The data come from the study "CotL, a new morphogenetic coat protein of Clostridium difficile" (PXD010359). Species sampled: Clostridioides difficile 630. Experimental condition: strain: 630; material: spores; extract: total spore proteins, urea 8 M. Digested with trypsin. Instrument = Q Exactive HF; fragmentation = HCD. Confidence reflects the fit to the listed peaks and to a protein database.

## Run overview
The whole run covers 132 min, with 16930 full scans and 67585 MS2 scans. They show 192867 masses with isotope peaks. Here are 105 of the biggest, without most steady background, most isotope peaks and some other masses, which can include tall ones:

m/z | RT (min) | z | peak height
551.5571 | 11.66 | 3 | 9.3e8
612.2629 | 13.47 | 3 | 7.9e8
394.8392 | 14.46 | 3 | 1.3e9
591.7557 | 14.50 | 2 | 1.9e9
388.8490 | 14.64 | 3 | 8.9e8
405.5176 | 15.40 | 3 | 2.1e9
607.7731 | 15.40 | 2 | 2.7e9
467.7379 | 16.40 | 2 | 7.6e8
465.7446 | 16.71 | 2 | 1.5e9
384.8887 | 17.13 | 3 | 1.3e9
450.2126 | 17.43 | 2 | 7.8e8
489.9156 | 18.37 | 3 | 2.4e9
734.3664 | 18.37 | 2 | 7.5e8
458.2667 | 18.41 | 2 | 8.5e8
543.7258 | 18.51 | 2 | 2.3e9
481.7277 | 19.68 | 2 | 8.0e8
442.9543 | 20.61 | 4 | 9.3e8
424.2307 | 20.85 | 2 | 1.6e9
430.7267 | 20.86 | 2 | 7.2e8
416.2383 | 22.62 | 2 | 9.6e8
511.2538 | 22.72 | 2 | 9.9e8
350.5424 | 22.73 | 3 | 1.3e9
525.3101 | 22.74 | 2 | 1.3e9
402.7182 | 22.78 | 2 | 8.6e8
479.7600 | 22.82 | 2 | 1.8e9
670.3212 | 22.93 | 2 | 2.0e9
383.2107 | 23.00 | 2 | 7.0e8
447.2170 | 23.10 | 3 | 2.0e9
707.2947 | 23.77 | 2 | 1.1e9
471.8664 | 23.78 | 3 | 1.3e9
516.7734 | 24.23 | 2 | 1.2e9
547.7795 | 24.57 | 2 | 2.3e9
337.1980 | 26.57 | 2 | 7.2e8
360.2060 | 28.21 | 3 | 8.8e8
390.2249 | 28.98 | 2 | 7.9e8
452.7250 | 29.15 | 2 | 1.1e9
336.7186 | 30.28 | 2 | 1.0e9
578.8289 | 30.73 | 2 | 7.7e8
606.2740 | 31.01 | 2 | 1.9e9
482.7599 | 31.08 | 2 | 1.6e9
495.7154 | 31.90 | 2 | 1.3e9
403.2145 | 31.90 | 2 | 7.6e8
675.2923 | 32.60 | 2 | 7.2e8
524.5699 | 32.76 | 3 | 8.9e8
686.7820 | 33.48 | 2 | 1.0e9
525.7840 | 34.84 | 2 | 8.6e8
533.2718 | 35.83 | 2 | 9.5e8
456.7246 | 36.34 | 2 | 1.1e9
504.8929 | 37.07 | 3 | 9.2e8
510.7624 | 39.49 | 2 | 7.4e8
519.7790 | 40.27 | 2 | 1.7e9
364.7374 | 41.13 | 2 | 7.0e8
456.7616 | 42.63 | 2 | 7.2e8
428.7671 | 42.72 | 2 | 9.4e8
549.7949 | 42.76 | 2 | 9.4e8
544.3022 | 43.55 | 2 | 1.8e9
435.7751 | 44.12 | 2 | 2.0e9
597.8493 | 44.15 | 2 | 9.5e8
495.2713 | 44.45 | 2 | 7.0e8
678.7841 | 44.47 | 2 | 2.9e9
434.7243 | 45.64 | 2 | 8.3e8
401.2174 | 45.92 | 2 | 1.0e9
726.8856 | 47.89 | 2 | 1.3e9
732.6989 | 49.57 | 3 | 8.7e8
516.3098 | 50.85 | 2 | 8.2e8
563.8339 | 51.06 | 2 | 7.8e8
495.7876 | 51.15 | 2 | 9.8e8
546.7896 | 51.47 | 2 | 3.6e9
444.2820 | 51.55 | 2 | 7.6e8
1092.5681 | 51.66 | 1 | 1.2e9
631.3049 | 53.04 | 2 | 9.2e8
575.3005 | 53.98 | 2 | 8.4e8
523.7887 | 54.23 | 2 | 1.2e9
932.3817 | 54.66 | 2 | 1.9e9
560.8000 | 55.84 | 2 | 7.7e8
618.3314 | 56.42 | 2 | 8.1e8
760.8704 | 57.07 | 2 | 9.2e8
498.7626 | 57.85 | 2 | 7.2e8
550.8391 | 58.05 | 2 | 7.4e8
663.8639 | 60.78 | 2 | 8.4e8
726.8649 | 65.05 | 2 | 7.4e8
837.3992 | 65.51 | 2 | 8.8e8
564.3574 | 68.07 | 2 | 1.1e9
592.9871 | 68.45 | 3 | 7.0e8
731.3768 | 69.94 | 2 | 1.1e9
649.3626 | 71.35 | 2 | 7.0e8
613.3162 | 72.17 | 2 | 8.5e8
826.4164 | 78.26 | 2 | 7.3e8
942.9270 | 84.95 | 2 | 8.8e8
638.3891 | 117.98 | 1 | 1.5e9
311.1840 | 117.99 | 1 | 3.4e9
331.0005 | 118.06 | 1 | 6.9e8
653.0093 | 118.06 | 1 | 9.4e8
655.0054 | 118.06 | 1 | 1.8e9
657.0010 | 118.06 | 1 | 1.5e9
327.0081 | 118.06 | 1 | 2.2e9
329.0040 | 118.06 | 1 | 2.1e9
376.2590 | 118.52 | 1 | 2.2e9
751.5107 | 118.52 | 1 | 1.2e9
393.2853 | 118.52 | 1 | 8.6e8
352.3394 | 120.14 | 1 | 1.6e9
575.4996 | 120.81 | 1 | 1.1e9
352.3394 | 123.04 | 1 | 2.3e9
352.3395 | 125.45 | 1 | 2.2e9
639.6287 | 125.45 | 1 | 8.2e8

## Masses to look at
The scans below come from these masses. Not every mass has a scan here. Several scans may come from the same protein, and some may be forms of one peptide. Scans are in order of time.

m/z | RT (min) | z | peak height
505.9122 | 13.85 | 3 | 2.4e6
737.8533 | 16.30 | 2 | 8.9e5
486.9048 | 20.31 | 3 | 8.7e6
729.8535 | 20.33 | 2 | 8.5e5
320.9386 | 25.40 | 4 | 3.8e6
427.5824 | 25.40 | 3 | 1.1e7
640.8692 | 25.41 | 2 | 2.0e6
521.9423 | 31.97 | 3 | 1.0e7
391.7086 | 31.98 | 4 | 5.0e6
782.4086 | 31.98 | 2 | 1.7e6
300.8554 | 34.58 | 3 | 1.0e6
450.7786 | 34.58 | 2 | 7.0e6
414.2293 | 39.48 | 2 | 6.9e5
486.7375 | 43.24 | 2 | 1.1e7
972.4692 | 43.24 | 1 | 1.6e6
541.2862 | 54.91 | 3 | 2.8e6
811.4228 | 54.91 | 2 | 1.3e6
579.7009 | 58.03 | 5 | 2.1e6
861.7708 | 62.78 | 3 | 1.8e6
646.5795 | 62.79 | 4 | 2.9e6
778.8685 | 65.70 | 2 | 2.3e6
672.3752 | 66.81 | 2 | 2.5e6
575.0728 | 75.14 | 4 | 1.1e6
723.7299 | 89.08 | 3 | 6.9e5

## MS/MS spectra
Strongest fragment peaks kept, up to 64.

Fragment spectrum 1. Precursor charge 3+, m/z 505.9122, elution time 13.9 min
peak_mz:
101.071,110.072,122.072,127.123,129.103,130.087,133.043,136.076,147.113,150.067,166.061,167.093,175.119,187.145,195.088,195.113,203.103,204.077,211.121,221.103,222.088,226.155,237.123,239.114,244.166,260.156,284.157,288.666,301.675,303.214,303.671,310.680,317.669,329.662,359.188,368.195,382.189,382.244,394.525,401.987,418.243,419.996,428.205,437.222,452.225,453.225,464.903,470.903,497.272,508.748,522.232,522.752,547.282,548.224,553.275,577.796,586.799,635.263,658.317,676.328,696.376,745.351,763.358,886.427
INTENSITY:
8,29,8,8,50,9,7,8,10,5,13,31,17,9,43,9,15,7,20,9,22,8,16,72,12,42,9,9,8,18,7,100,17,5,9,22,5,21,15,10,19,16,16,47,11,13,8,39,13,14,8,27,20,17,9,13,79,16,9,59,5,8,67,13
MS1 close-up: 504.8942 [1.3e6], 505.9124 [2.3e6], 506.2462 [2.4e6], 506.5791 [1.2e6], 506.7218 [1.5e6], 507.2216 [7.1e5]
Fragment assignments:
m/z 110.072: imm H
m/z 129.103: y1-H2O
m/z 130.087: y1-NH3
m/z 147.113: y1
m/z 211.121: a2
m/z 221.103: b2-H2O
m/z 239.114: b2
m/z 303.214: y2
m/z 329.662: y5-H2O²⁺
m/z 382.189: y6²⁺
m/z 418.243: y3
m/z 452.225: b5
m/z 547.282: y4
m/z 658.317: y5-H2O
m/z 676.328: y5
m/z 745.351: y6-H2O
m/z 763.358: y6
Call: THGVGM[+57.0215]ISEEDRK
Est. probability: 0.25
Alternatives: none in contention
Source protein: Methionine aminopeptidase (map1, Q18CI4), if the peptide is right

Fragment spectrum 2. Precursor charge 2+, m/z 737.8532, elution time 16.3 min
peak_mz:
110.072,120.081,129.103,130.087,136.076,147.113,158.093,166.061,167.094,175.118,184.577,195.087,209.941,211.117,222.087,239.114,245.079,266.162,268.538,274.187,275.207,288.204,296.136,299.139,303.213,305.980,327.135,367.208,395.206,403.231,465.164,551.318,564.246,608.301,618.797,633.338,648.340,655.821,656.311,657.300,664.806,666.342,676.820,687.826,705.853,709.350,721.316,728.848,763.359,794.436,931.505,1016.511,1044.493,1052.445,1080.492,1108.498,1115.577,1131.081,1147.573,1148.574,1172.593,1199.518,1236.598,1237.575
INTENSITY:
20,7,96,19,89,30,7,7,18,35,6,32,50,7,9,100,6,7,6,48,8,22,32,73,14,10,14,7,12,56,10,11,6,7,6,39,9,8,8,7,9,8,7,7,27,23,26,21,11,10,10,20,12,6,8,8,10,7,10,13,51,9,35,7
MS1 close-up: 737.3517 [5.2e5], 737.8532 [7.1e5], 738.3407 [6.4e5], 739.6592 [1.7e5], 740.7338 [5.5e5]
Fragment assignments:
m/z 110.072: imm H
m/z 129.103: y1-H2O
m/z 130.087: y1-NH3
m/z 147.113: y1
m/z 211.117: a2
m/z 239.114: b2
m/z 296.136: b3
m/z 303.213: y2
m/z 367.208: a4
m/z 395.206: b4
m/z 618.797: y11²⁺
m/z 664.806: b12²⁺
m/z 705.853: p-CH4SO²⁺
m/z 728.848: p-H2O²⁺
m/z 763.359: y6
m/z 1080.492: y9
m/z 1108.498: b11-CH4SO
m/z 1115.577: y10-CH4SO
m/z 1172.593: y11-CH4SO
m/z 1236.598: y11
Call: THGVGM[+15.9949]ISEEDRK
Est. probability: 0.98
Alternatives: none in contention
Source protein: Methionine aminopeptidase (map1, Q18CI4)

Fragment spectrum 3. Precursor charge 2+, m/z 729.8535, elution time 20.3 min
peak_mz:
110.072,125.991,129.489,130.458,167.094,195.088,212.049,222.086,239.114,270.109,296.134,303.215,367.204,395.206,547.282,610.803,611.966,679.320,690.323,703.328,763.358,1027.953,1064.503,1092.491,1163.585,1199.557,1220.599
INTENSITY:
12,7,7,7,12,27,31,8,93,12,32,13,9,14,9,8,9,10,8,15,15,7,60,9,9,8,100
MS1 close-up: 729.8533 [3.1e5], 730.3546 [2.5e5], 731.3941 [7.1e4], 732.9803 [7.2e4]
Relative to scan 2, this peptide measures about 16.00 Da lighter. The peaks in common include scan 2's b2, b3, b4, y2 and y6. Moved by the same mass, divided by the ion's charge: that scan's y9 to 1064.503, y11 to 1220.599, y11²⁺ to 610.803.
Fragment assignments:
m/z 110.072: imm H
m/z 167.094: int. HG-CO
m/z 195.088: int. HG
m/z 239.114: b2
m/z 296.134: b3
m/z 303.215: y2
m/z 395.206: b4
m/z 547.282: y4
m/z 610.803: y11²⁺
m/z 679.320: y12²⁺
m/z 763.358: y6
m/z 1064.503: y9
m/z 1163.585: y10
m/z 1220.599: y11
Call: THGVGMISEEDRK
Est. probability: 0.99
Alternatives: none in contention
Source protein: Methionine aminopeptidase (map1, Q18CI4)

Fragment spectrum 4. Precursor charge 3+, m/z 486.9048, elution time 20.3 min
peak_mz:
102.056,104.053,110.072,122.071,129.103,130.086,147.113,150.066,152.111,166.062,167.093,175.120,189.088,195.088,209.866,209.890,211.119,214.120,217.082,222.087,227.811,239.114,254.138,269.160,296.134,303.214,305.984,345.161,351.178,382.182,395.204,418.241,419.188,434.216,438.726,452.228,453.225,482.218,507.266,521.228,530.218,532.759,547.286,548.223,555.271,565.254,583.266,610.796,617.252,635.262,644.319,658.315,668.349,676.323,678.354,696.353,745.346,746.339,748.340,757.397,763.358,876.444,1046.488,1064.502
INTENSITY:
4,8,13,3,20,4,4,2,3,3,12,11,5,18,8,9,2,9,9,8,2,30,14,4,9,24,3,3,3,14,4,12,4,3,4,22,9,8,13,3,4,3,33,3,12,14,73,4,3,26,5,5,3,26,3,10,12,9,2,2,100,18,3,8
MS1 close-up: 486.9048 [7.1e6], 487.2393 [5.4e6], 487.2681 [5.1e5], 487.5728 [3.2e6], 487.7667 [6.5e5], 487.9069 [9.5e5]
The same neutral mass as scan 3, in a different charge state and at about the same time. Recurring here: that scan's b2, b3, b4, y2, y4, y6, y9 and y11²⁺.
Fragment assignments:
m/z 102.056: imm E
m/z 104.053: imm M
m/z 110.072: imm H
m/z 129.103: y1-H2O
m/z 130.086: y1-NH3
m/z 147.113: y1
m/z 152.111: y2²⁺
m/z 167.093: int. HG-CO
m/z 189.088: int. SE-CO
m/z 195.088: int. HG
m/z 211.119: a2
m/z 214.120: int. GVG
m/z 217.082: int. SE
m/z 239.114: b2
m/z 296.134: b3
m/z 303.214: y2
m/z 345.161: int. GVGM
m/z 351.178: int. HGVG
m/z 382.182: y6²⁺
m/z 395.204: b4
m/z 418.241: y3
m/z 434.216: b5-H2O
m/z 438.726: y7²⁺
m/z 452.228: b5
m/z 453.225: y12³⁺
m/z 530.218: int. EEDR
m/z 532.759: y9²⁺
m/z 547.286: y4
m/z 555.271: a6
m/z 565.254: b6-H2O
m/z 583.266: b6
m/z 610.796: y11²⁺
m/z 658.315: y5-H2O
m/z 676.323: y5
m/z 696.353: b7
m/z 745.346: y6-H2O
m/z 746.339: y6-NH3
m/z 763.358: y6
m/z 876.444: y7
m/z 1046.488: y9-H2O
m/z 1064.502: y9
Call: THGVGMISEEDRK
Est. probability: 0.99
Alternatives: none in contention
Source protein: Methionine aminopeptidase (map1, Q18CI4)

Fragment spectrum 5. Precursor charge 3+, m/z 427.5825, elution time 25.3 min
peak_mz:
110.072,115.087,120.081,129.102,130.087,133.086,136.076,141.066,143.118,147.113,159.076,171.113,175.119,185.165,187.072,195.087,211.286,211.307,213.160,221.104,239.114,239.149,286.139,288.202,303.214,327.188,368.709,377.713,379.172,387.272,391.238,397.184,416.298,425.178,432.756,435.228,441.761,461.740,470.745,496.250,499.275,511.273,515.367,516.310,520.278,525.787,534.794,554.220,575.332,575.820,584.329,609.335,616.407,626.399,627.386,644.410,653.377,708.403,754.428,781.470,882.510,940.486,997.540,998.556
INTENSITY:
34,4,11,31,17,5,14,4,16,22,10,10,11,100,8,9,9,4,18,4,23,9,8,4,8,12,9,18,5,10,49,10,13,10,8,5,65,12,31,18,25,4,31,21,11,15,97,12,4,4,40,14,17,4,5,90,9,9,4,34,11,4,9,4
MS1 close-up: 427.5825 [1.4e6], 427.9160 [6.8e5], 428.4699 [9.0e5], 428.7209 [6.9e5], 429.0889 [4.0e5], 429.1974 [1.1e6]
Fragment assignments:
m/z 110.072: imm H
m/z 129.102: y1-H2O
m/z 130.087: y1-NH3
m/z 143.118: int. VA-CO
m/z 147.113: y1
m/z 159.076: int. AD-CO
m/z 171.113: int. VA
m/z 185.165: a2
m/z 187.072: int. AD
m/z 213.160: b2
m/z 221.104: int. TH-H2O
m/z 239.114: int. TH
m/z 286.139: int. VAD
m/z 303.214: y2
m/z 391.238: y6²⁺
m/z 416.298: y3
m/z 425.178: int. ADTH
m/z 432.756: y7-H2O²⁺
m/z 441.761: y7²⁺
m/z 499.275: y8²⁺
m/z 515.367: y4
m/z 525.787: y9-H2O²⁺
m/z 534.794: y9²⁺
m/z 575.820: y10-NH3²⁺
m/z 584.329: y10²⁺
m/z 626.399: y5-H2O
m/z 627.386: y5-NH3
m/z 644.410: y5
m/z 781.470: y6
m/z 882.510: y7
m/z 997.540: y8
Call: IVADTHEVLRK
Est. probability: 0.99
Alternatives: none in contention
Source protein: Methionine aminopeptidase (map1, Q18CI4)

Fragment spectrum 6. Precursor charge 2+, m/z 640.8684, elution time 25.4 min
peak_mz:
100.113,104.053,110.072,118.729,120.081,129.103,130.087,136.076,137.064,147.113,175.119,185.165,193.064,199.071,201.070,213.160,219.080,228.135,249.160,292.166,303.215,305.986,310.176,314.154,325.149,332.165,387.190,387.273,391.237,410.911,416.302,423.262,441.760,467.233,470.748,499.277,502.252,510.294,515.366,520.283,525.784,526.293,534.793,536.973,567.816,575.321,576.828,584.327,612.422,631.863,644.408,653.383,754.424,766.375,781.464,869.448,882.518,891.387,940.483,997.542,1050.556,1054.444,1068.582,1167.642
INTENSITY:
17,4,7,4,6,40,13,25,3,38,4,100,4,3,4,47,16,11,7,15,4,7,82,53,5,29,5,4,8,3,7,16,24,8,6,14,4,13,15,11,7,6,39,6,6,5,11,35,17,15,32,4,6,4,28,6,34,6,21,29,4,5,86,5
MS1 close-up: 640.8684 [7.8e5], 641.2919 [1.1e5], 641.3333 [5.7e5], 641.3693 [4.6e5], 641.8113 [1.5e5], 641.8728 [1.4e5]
The same neutral mass as scan 5, in a different charge state and at about the same time. The peaks in common include that scan's y6, y6²⁺, y7, y7²⁺, y8, y8²⁺, y9²⁺ and y10²⁺.
Fragment assignments:
m/z 110.072: imm H
m/z 129.103: y1-H2O
m/z 130.087: y1-NH3
m/z 147.113: y1
m/z 185.165: a2
m/z 213.160: b2
m/z 303.215: y2
m/z 387.190: int. VADT
m/z 391.237: y6²⁺
m/z 416.302: y3
m/z 441.760: y7²⁺
m/z 499.277: y8²⁺
m/z 515.366: y4
m/z 525.784: y9-H2O²⁺
m/z 534.793: y9²⁺
m/z 567.816: b10²⁺
m/z 575.321: y10-H2O²⁺
m/z 584.327: y10²⁺
m/z 631.863: p-H2O²⁺
m/z 644.408: y5
m/z 766.375: b7
m/z 781.464: y6
m/z 882.518: y7
m/z 997.542: y8
m/z 1050.556: y9-H2O
m/z 1068.582: y9
m/z 1167.642: y10
Call: IVADTHEVLRK
Est. probability: 0.99
Alternatives: none in contention
Source protein: Methionine aminopeptidase (map1, Q18CI4)

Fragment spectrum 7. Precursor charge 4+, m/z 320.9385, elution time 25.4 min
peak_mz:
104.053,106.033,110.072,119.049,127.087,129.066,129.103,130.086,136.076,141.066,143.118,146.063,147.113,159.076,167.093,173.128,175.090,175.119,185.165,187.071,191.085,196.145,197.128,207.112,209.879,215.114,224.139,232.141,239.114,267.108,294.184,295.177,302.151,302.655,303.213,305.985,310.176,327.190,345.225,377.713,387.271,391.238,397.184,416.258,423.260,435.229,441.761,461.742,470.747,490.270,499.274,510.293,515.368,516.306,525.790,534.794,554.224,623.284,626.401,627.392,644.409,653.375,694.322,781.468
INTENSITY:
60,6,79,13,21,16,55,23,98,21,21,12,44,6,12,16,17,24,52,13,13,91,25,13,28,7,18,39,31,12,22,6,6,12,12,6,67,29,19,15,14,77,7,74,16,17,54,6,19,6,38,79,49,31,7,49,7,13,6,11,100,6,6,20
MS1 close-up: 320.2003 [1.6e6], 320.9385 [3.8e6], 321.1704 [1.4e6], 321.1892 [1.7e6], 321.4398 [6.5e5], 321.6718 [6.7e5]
The same neutral mass as scan 5, at another charge and at about the same time. Recurring here: scan 5's y2, y4, y5, y6, y6²⁺, y7²⁺, y8²⁺ and y9²⁺.
Fragment assignments:
m/z 110.072: imm H
m/z 129.103: y1-H2O
m/z 130.086: y1-NH3
m/z 147.113: y1
m/z 185.165: a2
m/z 303.213: y2
m/z 391.238: y6²⁺
m/z 441.761: y7²⁺
m/z 490.270: y8-H2O²⁺
m/z 499.274: y8²⁺
m/z 515.368: y4
m/z 525.790: y9-H2O²⁺
m/z 534.794: y9²⁺
m/z 626.401: y5-H2O
m/z 644.409: y5
m/z 781.468: y6
Call: IVADTHEVLRK
Est. probability: 0.99
Alternatives: none in contention
Source protein: Methionine aminopeptidase (map1, Q18CI4)

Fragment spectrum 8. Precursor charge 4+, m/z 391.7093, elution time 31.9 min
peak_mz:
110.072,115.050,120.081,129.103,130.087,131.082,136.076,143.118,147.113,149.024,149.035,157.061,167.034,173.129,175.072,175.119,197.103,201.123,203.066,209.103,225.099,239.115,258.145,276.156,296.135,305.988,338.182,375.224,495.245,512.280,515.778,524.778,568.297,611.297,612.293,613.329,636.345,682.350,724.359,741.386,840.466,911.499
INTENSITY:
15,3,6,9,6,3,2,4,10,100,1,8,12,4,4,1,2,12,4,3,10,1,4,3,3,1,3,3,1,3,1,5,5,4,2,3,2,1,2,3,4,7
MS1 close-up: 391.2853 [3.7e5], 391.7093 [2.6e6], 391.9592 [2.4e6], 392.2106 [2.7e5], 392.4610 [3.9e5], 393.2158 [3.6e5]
Fragment assignments:
m/z 110.072: imm H
m/z 129.103: y1-H2O
m/z 130.087: y1-NH3
m/z 147.113: y1
m/z 173.129: a2
m/z 201.123: b2
m/z 258.145: y2-H2O
m/z 276.156: y2
m/z 296.135: int. SHA
m/z 338.182: int. ISH
m/z 375.224: y3
m/z 512.280: y4
m/z 515.778: y9-H2O²⁺
m/z 524.778: y9²⁺
m/z 568.297: y10²⁺
m/z 613.329: y5
m/z 682.350: y12²⁺
m/z 724.359: b7
m/z 741.386: y6
m/z 840.466: y7
m/z 911.499: y8
Call: LSDISHAVQTHVEK
Est. probability: 0.99
Alternatives: none in contention
Source protein: Methionine aminopeptidase (map1, Q18CI4)

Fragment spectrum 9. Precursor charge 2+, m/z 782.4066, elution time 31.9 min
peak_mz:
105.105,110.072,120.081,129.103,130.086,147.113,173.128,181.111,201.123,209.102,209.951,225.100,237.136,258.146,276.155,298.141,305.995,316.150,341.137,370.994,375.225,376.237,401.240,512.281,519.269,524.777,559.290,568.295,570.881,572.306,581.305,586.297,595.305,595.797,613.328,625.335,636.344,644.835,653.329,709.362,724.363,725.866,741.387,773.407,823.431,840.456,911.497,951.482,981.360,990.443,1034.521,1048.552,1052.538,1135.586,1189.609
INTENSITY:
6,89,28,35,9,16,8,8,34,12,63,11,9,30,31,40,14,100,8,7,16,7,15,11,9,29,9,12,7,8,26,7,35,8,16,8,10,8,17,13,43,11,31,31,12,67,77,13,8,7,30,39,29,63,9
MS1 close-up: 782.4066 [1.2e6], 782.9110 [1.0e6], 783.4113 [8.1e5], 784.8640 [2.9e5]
The same neutral mass as scan 8, in a different charge state and at about the same time. Recurring here: that scan's y3, y4, y5, y6, y7, y8, y9²⁺ and y10²⁺.
Fragment assignments:
m/z 110.072: imm H
m/z 129.103: y1-H2O
m/z 130.086: y1-NH3
m/z 147.113: y1
m/z 173.128: a2
m/z 201.123: b2
m/z 209.102: int. HA
m/z 225.100: int. SH
m/z 237.136: int. HV
m/z 258.146: y2-H2O
m/z 276.155: y2
m/z 298.141: b3-H2O
m/z 316.150: b3
m/z 375.225: y3
m/z 512.281: y4
m/z 524.777: y9²⁺
m/z 559.290: y10-H2O²⁺
m/z 568.295: y10²⁺
m/z 586.297: b11-H2O²⁺
m/z 595.305: b11²⁺
m/z 613.328: y5
m/z 644.835: b12²⁺
m/z 653.329: b6
m/z 709.362: b13²⁺
m/z 724.363: b7
m/z 725.866: y13²⁺
m/z 741.387: y6
m/z 773.407: p-H2O²⁺
m/z 823.431: b8
m/z 840.456: y7
m/z 911.497: y8
m/z 951.482: b9
m/z 1034.521: b10-H2O
m/z 1048.552: y9
m/z 1052.538: b10
m/z 1135.586: y10
m/z 1189.609: b11
Call: LSDISHAVQTHVEK
Est. probability: 0.99
Alternatives: none in contention
Source protein: Methionine aminopeptidase (map1, Q18CI4)

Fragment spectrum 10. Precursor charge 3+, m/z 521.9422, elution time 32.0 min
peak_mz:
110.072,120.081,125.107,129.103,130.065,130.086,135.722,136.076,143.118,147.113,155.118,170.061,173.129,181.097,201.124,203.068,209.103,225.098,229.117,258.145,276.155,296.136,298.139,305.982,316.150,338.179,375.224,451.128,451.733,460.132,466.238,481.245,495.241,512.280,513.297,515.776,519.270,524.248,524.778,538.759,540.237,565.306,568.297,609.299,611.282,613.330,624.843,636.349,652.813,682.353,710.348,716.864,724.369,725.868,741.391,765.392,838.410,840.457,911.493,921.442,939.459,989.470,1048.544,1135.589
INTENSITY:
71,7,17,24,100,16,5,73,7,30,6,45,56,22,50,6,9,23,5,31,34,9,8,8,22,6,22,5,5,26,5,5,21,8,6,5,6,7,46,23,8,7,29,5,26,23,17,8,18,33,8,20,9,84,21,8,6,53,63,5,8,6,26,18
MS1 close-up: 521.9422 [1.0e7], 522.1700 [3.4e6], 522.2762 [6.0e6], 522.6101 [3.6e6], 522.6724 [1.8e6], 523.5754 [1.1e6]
The same neutral mass as scan 8, at another charge and at about the same time. Shared peaks include scan 8's y4, y5, y6, y7, y8, y9²⁺, y10²⁺ and y12²⁺.
Fragment assignments:
m/z 110.072: imm H
m/z 129.103: y1-H2O
m/z 130.086: y1-NH3
m/z 147.113: y1
m/z 173.129: a2
m/z 201.124: b2
m/z 203.068: int. SD
m/z 209.103: int. HA
m/z 225.098: int. SH
m/z 229.117: int. DI
m/z 258.145: y2-H2O
m/z 276.155: y2
m/z 296.136: int. SHA
m/z 298.139: b3-H2O
m/z 316.150: b3
m/z 375.224: y3
m/z 466.238: int. VQTH
m/z 512.280: y4
m/z 515.776: y9-H2O²⁺
m/z 524.778: y9²⁺
m/z 568.297: y10²⁺
m/z 613.330: y5
m/z 624.843: y11²⁺
m/z 682.353: y12²⁺
m/z 716.864: y13-H2O²⁺
m/z 724.369: b7
m/z 725.868: y13²⁺
m/z 741.391: y6
m/z 840.457: y7
m/z 911.493: y8
m/z 1048.544: y9
m/z 1135.589: y10
Call: LSDISHAVQTHVEK
Est. probability: 0.99
Alternatives: none in contention
Source protein: Methionine aminopeptidase (map1, Q18CI4)

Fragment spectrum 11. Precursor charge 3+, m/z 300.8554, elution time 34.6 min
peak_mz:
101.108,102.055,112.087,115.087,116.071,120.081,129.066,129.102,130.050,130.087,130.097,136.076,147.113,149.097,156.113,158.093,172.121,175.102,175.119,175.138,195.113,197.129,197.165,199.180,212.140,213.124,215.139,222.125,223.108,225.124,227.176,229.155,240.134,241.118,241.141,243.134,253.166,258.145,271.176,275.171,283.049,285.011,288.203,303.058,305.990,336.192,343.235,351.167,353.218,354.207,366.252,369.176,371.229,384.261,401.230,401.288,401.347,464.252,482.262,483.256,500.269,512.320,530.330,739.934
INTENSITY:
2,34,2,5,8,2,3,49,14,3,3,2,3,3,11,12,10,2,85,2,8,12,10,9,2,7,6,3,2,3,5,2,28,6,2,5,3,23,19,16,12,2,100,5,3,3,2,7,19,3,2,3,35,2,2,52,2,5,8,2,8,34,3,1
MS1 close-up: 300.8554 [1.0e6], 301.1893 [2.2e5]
Fragment assignments:
m/z 101.108: a1
m/z 102.055: imm E
m/z 112.087: imm R-NH3
m/z 158.093: y1-NH3
m/z 175.119: y1
m/z 199.180: int. LL-CO
m/z 215.139: int. EI-CO
m/z 225.124: int. EI-H2O
m/z 227.176: int. LL
m/z 240.134: b2-H2O
m/z 241.118: b2-NH3
m/z 243.134: int. EI
m/z 258.145: b2
m/z 271.176: y2-NH3
m/z 288.203: y2
m/z 343.235: a3
m/z 353.218: b3-H2O
m/z 371.229: b3
m/z 384.261: y3-NH3
m/z 401.288: y3
m/z 482.262: b4-H2O
m/z 500.269: b4
m/z 512.320: y4-H2O
m/z 530.330: y4
Call: KEIELLR
Est. probability: 0.98
Alternatives: none in contention
Source protein: Methionine aminopeptidase (map1, Q18CI4)

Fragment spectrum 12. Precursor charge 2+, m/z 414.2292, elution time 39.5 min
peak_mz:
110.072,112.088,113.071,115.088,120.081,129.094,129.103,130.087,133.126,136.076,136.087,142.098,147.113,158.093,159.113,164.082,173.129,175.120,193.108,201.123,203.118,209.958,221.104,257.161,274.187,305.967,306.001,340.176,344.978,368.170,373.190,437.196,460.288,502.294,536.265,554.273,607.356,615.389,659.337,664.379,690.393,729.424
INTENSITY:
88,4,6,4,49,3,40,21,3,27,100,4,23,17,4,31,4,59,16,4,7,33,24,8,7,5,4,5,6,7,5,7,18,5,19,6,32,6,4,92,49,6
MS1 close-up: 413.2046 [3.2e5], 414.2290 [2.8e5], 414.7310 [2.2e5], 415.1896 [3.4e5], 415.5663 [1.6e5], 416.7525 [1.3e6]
Fragment assignments:
m/z 110.072: imm H
m/z 112.088: imm R-NH3
m/z 120.081: imm F
m/z 136.087: a1
m/z 158.093: y1-NH3
m/z 164.082: b1
m/z 175.120: y1
m/z 193.108: a2
m/z 221.104: b2
m/z 257.161: y2-NH3
m/z 274.187: y2
m/z 340.176: a3
m/z 368.170: b3
m/z 437.196: b4-H2O
m/z 460.288: y4
m/z 536.265: b5-H2O
m/z 554.273: b5
m/z 607.356: y5
m/z 664.379: y6
Call: [+26.0157]-HGFSVVR
Est. probability: 0.90
Alternatives: none in contention
Source protein: Methionine aminopeptidase (map1, Q18CI4)

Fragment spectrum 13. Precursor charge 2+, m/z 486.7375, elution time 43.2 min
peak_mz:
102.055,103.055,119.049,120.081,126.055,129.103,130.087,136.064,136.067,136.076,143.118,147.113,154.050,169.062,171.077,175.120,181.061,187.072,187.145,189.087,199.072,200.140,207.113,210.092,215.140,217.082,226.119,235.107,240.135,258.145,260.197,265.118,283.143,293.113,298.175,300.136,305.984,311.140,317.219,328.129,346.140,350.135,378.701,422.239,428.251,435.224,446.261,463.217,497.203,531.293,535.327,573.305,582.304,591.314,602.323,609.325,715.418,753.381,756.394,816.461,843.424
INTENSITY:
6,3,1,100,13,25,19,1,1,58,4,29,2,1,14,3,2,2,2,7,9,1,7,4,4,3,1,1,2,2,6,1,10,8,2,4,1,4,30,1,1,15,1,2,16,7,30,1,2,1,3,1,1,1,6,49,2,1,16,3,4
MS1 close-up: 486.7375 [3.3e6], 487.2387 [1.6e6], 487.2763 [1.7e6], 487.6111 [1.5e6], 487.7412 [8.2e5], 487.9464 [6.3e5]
Fragment assignments:
m/z 102.055: a1
m/z 120.081: imm F
m/z 129.103: y1-H2O
m/z 130.087: y1-NH3
m/z 136.076: imm Y
m/z 147.113: y1
m/z 169.062: int. EG-H2O
m/z 187.072: int. EG
m/z 189.087: a2
m/z 199.072: b2-H2O
m/z 207.113: int. SF-CO
m/z 217.082: b2
m/z 235.107: int. SF
m/z 260.197: y2
m/z 265.118: int. YE-CO
m/z 283.143: int. FY-CO
m/z 293.113: int. YE
m/z 311.140: int. FY
m/z 317.219: y3
m/z 346.140: b3-H2O
m/z 350.135: int. YEG
m/z 378.701: y6²⁺
m/z 428.251: y4-H2O
m/z 446.261: y4
m/z 463.217: int. YEGI
m/z 497.203: int. FYEG
m/z 591.314: y5-H2O
m/z 609.325: y5
m/z 756.394: y6
m/z 843.424: y7
Call: ESFYEGIK
Est. probability: 0.99
Alternatives: none in contention
Source protein: Methionine aminopeptidase (map1, Q18CI4)

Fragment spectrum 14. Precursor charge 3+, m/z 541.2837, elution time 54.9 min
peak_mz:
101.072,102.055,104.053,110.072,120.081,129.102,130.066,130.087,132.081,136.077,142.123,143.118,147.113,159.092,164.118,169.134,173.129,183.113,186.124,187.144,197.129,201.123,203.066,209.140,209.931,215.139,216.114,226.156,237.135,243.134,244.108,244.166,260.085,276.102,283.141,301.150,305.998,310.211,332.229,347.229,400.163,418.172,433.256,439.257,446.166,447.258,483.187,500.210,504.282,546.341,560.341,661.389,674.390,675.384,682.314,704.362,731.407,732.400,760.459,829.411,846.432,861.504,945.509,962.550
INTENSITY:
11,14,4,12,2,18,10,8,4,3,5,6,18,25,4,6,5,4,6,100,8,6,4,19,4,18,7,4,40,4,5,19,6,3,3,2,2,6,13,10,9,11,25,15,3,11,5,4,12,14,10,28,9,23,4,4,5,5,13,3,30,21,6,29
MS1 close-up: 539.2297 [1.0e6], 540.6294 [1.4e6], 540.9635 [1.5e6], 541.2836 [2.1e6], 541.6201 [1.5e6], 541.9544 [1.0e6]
Fragment assignments:
m/z 129.102: y1-H2O
m/z 130.087: y1-NH3
m/z 147.113: y1
m/z 159.092: imm W
m/z 173.129: int. LS-CO
m/z 183.113: int. LS-H2O
m/z 186.124: int. GK
m/z 187.144: a2
m/z 197.129: b2-H2O
m/z 201.123: int. LS
m/z 203.066: int. SD
m/z 215.139: b2
m/z 216.114: int. GW-CO
m/z 244.108: int. GW
m/z 301.150: int. DGK
m/z 332.229: y3
m/z 446.166: int. SDGW
m/z 447.258: y4
m/z 560.341: y5
m/z 661.389: y6
m/z 704.362: y13²⁺
m/z 760.459: y7
m/z 861.504: y8
m/z 962.550: y9
Call: TLSDGWTTVTIDGKK
Est. probability: 0.99
Alternatives: none in contention
Source protein: Methionine aminopeptidase (map1, Q18CI4)

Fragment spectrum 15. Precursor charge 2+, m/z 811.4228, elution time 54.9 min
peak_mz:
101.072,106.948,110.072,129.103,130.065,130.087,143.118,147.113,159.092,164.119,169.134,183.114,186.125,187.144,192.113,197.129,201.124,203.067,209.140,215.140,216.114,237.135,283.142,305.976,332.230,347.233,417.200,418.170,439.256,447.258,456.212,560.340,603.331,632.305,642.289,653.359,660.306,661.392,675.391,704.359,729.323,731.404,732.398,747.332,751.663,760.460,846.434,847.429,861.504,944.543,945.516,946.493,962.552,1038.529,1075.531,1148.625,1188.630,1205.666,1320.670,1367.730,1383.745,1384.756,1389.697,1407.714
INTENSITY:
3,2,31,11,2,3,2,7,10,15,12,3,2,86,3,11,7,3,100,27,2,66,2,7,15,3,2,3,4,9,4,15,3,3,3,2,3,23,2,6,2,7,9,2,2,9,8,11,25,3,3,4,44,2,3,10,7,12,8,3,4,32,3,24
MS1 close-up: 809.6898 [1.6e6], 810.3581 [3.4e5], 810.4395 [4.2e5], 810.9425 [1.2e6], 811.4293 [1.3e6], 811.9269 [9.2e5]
Same neutral mass as scan 14, at another charge and at about the same time. Recurring here: that scan's y3, y4, y5, y6, y7, y8, y9 and y13²⁺.
Fragment assignments:
m/z 129.103: y1-H2O
m/z 130.087: y1-NH3
m/z 147.113: y1
m/z 159.092: imm W
m/z 183.114: int. LS-H2O
m/z 186.125: int. GK
m/z 187.144: a2
m/z 197.129: b2-H2O
m/z 201.124: int. LS
m/z 203.067: int. SD
m/z 215.140: b2
m/z 332.230: y3
m/z 417.200: b4
m/z 447.258: y4
m/z 456.212: b5-H2O
m/z 560.340: y5
m/z 603.331: y11²⁺
m/z 632.305: a6
m/z 642.289: b6-H2O
m/z 660.306: b6
m/z 661.392: y6
m/z 704.359: y13²⁺
m/z 760.460: y7
m/z 861.504: y8
m/z 944.543: y9-H2O
m/z 945.516: y9-NH3
m/z 962.552: y9
m/z 1148.625: y10
m/z 1188.630: y11-NH3
m/z 1205.666: y11
m/z 1320.670: y12
m/z 1389.697: y13-H2O
m/z 1407.714: y13
Call: TLSDGWTTVTIDGKK
Est. probability: 0.99
Alternatives: none in contention
Source protein: Methionine aminopeptidase (map1, Q18CI4)

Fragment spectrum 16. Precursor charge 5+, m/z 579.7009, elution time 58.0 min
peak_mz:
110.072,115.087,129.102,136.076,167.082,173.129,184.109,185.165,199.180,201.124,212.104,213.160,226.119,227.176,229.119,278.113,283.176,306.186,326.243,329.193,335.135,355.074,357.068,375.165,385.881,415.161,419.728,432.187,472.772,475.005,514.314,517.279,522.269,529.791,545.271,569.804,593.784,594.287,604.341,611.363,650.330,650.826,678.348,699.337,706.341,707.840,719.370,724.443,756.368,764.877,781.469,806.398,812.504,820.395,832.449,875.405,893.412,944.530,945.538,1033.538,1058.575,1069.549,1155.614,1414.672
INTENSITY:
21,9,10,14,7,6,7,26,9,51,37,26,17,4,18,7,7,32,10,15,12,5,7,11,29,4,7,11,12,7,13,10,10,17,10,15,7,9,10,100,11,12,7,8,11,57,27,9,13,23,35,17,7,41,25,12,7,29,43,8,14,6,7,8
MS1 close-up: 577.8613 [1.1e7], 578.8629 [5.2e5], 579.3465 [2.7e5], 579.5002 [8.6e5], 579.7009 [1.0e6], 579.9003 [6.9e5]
Fragment assignments:
m/z 110.072: imm H
m/z 136.076: imm Y
m/z 184.109: int. PN-CO
m/z 185.165: int. LV-CO
m/z 201.124: a2
m/z 212.104: int. PN
m/z 213.160: int. LV
m/z 226.119: int. PQ
m/z 229.119: b2
m/z 278.113: int. NY
m/z 283.176: int. PGK
m/z 306.186: y6²⁺
m/z 329.193: y3
m/z 335.135: int. NYG
m/z 375.165: int. PNY
m/z 385.881: y11³⁺
m/z 432.187: int. PNYG
m/z 472.772: y9²⁺
m/z 514.314: y5
m/z 517.279: b11²⁺
m/z 522.269: b5
m/z 529.791: y10²⁺
m/z 545.271: int. PNYGL
m/z 569.804: y11-NH3²⁺
m/z 611.363: y6
m/z 650.330: b13²⁺
m/z 678.348: b7
m/z 699.337: b14-NH3²⁺
m/z 707.840: b14²⁺
m/z 724.443: y7
m/z 756.368: b15²⁺
m/z 781.469: y8
m/z 820.395: b16²⁺
m/z 944.530: y9
m/z 945.538: y9 13C
m/z 1033.538: b11
m/z 1058.575: y10
m/z 1155.614: y11
m/z 1414.672: b14
Call: DLVGHGVGANLHEDPQVPNYGLPGKGPR at M+1
Est. probability: 0.99
Alternatives: none in contention
Source protein: Methionine aminopeptidase (map1, Q18CI4)

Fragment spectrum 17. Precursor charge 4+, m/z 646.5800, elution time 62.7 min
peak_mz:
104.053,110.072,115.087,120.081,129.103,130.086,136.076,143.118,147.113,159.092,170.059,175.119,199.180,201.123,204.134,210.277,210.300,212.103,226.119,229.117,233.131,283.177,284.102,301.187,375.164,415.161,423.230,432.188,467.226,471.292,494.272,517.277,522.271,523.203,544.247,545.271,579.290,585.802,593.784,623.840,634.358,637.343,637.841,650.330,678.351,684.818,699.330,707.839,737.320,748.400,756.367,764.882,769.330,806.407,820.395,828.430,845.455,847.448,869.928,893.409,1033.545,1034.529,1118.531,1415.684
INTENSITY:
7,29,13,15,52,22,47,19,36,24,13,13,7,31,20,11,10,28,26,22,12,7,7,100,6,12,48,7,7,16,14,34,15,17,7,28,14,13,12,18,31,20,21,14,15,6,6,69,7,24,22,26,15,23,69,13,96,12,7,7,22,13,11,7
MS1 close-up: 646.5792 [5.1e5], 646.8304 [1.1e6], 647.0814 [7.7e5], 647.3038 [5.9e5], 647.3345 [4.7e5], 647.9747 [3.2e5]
Fragment assignments:
m/z 110.072: imm H
m/z 129.103: y1-H2O
m/z 130.086: y1-NH3
m/z 136.076: imm Y
m/z 147.113: y1
m/z 201.123: a2
m/z 204.134: y2
m/z 212.103: int. PN
m/z 226.119: int. PQ
m/z 229.117: b2
m/z 283.177: y3-H2O
m/z 301.187: y3
m/z 375.164: int. PNY
m/z 423.230: y8²⁺
m/z 432.188: int. PNYG
m/z 471.292: y5
m/z 494.272: a5
m/z 517.277: b11²⁺
m/z 522.271: b5
m/z 545.271: int. PNYGL
m/z 579.290: b6
m/z 585.802: b12²⁺
m/z 634.358: y6
m/z 650.330: b13²⁺
m/z 678.351: b7
m/z 699.330: b14-NH3²⁺
m/z 707.839: b14²⁺
m/z 748.400: y7
m/z 756.367: b15²⁺
m/z 806.407: b9
m/z 820.395: b16²⁺
m/z 828.430: y8-NH3
m/z 845.455: y8
m/z 869.928: b17²⁺
m/z 1033.545: b11
Call: DLVGHGVGANLHEDPQVPNYGLPGK
Est. probability: 0.99
Alternatives: none in contention
Source protein: Methionine aminopeptidase (map1, Q18CI4)

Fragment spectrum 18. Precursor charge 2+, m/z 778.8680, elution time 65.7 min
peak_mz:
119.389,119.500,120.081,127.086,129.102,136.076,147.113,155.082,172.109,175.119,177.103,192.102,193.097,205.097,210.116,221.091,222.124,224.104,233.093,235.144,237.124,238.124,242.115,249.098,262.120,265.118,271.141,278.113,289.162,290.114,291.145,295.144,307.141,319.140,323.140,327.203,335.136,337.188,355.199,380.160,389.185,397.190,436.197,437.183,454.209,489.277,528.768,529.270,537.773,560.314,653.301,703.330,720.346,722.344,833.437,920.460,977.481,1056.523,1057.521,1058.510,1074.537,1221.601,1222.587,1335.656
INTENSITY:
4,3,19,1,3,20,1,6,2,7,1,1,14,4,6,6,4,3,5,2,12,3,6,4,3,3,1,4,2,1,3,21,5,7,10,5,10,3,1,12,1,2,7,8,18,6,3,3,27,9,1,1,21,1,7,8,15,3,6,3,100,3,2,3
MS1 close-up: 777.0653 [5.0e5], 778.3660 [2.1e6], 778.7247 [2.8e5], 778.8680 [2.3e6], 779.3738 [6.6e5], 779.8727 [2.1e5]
Fragment assignments:
m/z 120.081: imm F
m/z 127.086: int. PG-CO
m/z 136.076: imm Y
m/z 155.082: int. PG
m/z 175.119: y1
m/z 177.103: int. GF-CO
m/z 193.097: a2
m/z 205.097: int. GF
m/z 221.091: b2
m/z 224.104: int. PGS-H2O
m/z 242.115: int. PGS
m/z 262.120: int. GGF
m/z 278.113: b3
m/z 289.162: y2
m/z 307.141: a4
m/z 335.136: b4
m/z 355.199: int. PGSI
m/z 389.185: int. FPGS
m/z 489.277: y4
m/z 528.768: y10-H2O²⁺
m/z 529.270: y10-H2O²⁺ 13C
m/z 537.773: y10²⁺
m/z 560.314: y5
m/z 720.346: y6
m/z 833.437: y7
m/z 920.460: y8
m/z 977.481: y9
m/z 1056.523: y10-H2O
m/z 1057.521: y10-NH3
m/z 1074.537: y10
m/z 1221.601: y11
m/z 1335.656: y13
Call: GYGGFPGSIC[+57.0215]ASINR at M+1
Est. probability: 0.99
Alternatives: none in contention
Source protein: Methionine aminopeptidase (map1, Q18CI4)

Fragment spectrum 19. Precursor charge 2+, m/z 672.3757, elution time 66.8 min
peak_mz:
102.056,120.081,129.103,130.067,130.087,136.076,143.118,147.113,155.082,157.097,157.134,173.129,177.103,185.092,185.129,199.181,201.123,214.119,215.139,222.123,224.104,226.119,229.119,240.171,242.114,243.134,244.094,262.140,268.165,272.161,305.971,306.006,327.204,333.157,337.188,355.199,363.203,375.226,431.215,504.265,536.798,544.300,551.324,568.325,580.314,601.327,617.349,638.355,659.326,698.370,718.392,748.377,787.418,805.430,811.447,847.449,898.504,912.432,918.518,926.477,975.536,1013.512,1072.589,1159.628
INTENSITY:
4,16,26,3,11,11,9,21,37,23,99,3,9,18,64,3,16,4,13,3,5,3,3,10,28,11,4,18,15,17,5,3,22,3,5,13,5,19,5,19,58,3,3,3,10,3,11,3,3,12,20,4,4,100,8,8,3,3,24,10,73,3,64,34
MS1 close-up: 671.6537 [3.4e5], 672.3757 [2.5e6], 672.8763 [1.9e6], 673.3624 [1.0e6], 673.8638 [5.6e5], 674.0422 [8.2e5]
Fragment assignments:
m/z 102.056: imm E
m/z 129.103: y1-H2O
m/z 130.087: y1-NH3
m/z 147.113: y1
m/z 155.082: int. PG
m/z 157.097: int. SP-CO
m/z 157.134: a2
m/z 173.129: int. IS-CO
m/z 185.092: int. SP
m/z 185.129: b2
m/z 201.123: int. IS
m/z 215.139: int. TL
m/z 224.104: int. SPG-H2O
m/z 229.119: int. LD
m/z 242.114: int. SPG
m/z 243.134: int. LE
m/z 262.140: y2
m/z 268.165: int. PGI
m/z 272.161: b3
m/z 355.199: int. ISPG
m/z 375.226: y3
m/z 431.215: int. STLE
m/z 504.265: y4
m/z 536.798: y10²⁺
m/z 580.314: y11²⁺
m/z 617.349: y5
m/z 718.392: y6
m/z 787.418: y7-H2O
m/z 805.430: y7
m/z 918.518: y8
m/z 975.536: y9
m/z 1072.589: y10
m/z 1159.628: y11
Call: AISPGISTLELDK
Est. probability: 0.99
Alternatives: none in contention
Source protein: Methionine aminopeptidase (map1, Q18CI4)

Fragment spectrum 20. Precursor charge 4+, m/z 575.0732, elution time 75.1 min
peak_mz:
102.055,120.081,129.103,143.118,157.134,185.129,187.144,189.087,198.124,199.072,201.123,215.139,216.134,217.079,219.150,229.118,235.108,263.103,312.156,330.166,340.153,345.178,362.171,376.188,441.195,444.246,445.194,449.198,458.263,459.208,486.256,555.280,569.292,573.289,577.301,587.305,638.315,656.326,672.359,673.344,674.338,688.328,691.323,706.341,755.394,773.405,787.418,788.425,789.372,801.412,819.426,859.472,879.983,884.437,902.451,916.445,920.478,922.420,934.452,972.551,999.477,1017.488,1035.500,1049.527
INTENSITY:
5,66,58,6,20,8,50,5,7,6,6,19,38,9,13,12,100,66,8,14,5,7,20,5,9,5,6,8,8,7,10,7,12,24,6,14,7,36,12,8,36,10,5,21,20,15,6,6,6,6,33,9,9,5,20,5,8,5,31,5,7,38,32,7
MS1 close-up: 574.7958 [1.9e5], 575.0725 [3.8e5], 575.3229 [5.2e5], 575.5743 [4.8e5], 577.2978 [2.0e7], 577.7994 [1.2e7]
Fragment assignments:
m/z 102.055: imm E
m/z 129.103: y1-H2O
m/z 157.134: a2
m/z 185.129: b2
m/z 788.425: y6
m/z 859.472: y7
m/z 879.983: y15²⁺
m/z 972.551: y8
Call: AISPGISTLELDKIAEENIRK
Est. probability: 0.80
Alternatives: none in contention
Source protein: Methionine aminopeptidase (map1, Q18CI4), if the peptide is right

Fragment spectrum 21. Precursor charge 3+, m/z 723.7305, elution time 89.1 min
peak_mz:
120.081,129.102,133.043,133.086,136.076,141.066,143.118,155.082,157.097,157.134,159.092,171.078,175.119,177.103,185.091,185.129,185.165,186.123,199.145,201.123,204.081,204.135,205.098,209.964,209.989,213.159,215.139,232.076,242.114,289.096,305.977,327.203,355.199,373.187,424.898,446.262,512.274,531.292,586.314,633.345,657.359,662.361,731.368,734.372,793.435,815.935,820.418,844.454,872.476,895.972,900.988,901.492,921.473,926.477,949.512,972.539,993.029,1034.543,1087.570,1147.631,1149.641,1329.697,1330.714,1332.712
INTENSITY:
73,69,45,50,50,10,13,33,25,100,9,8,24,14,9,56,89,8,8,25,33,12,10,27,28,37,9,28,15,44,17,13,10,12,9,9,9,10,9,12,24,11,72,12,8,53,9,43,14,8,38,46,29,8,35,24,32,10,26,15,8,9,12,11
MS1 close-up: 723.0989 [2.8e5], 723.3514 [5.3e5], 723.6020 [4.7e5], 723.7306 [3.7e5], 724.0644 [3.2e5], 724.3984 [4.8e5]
Against scan 19, this peptide measures about 825.43 Da heavier. Recurring here: that scan's b2. Moved by the same mass, divided by the ion's charge: that scan's y1 to 972.539 (y8 here), y2 to 1087.570 (y9 here), y4 to 1329.697 (y11 here), y10²⁺ to 949.512 (y17²⁺ here), y11²⁺ to 993.029 (y18²⁺ here).
Fragment assignments:
m/z 157.134: a2
m/z 175.119: y1
m/z 185.129: b2
m/z 242.114: int. SPG
m/z 355.199: int. ISPG
m/z 531.292: y4
m/z 633.345: y17³⁺
m/z 731.368: y6
m/z 815.935: y14²⁺
m/z 844.454: y7
m/z 872.476: y15²⁺
m/z 900.988: y16²⁺
m/z 901.492: y16²⁺ 13C
m/z 949.512: y17²⁺
m/z 972.539: y8
m/z 993.029: y18²⁺
m/z 1087.570: y9
m/z 1329.697: y11
Call: AISPGISTLELDKIAEENIR
Est. probability: 0.99
Alternatives: none in contention
Source protein: Methionine aminopeptidase (map1, Q18CI4)

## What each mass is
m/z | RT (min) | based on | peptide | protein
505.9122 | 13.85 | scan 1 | THGVGM[+57.0215]ISEEDRK (only a guess) | map1, if the peptide is right
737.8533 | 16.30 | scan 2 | THGVGM[+15.9949]ISEEDRK | map1
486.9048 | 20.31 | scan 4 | THGVGMISEEDRK | map1
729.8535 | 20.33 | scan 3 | THGVGMISEEDRK | map1
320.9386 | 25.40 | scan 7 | IVADTHEVLRK | map1
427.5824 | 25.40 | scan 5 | IVADTHEVLRK | map1
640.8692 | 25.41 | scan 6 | IVADTHEVLRK | map1
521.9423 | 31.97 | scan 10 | LSDISHAVQTHVEK | map1
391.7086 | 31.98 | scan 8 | LSDISHAVQTHVEK | map1
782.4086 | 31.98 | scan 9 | LSDISHAVQTHVEK | map1
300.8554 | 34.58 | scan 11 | KEIELLR | map1
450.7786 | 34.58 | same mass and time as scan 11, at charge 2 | KEIELLR | map1
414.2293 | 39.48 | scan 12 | [+26.0157]-HGFSVVR | map1
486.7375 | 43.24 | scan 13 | ESFYEGIK | map1
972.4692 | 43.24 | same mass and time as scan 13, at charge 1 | ESFYEGIK | map1
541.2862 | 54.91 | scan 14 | TLSDGWTTVTIDGKK | map1
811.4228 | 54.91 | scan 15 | TLSDGWTTVTIDGKK | map1
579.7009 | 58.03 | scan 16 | DLVGHGVGANLHEDPQVPNYGLPGKGPR at M+1 | map1
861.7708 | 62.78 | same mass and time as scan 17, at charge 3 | DLVGHGVGANLHEDPQVPNYGLPGK | map1
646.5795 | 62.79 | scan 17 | DLVGHGVGANLHEDPQVPNYGLPGK | map1
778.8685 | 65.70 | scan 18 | GYGGFPGSIC[+57.0215]ASINR at M+1 | map1
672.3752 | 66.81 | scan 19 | AISPGISTLELDK | map1
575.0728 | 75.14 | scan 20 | AISPGISTLELDKIAEENIRK (uncertain) | map1, if the peptide is right
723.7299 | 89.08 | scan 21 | AISPGISTLELDKIAEENIR | map1

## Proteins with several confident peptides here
- Scans 2, 3, 4, 5, 6, 7, 8, 9, 10, 11, 12, 13, 14, 15, 16, 17, 18, 19 and 21: 12 peptides of Methionine aminopeptidase (map1, Q18CI4). These scans cover residues 8-14, 19-49, 59-73, 109-121, 128-135, 143-191 and 213-227 of its 248 residues. Scans 1 and 20 may belong here too.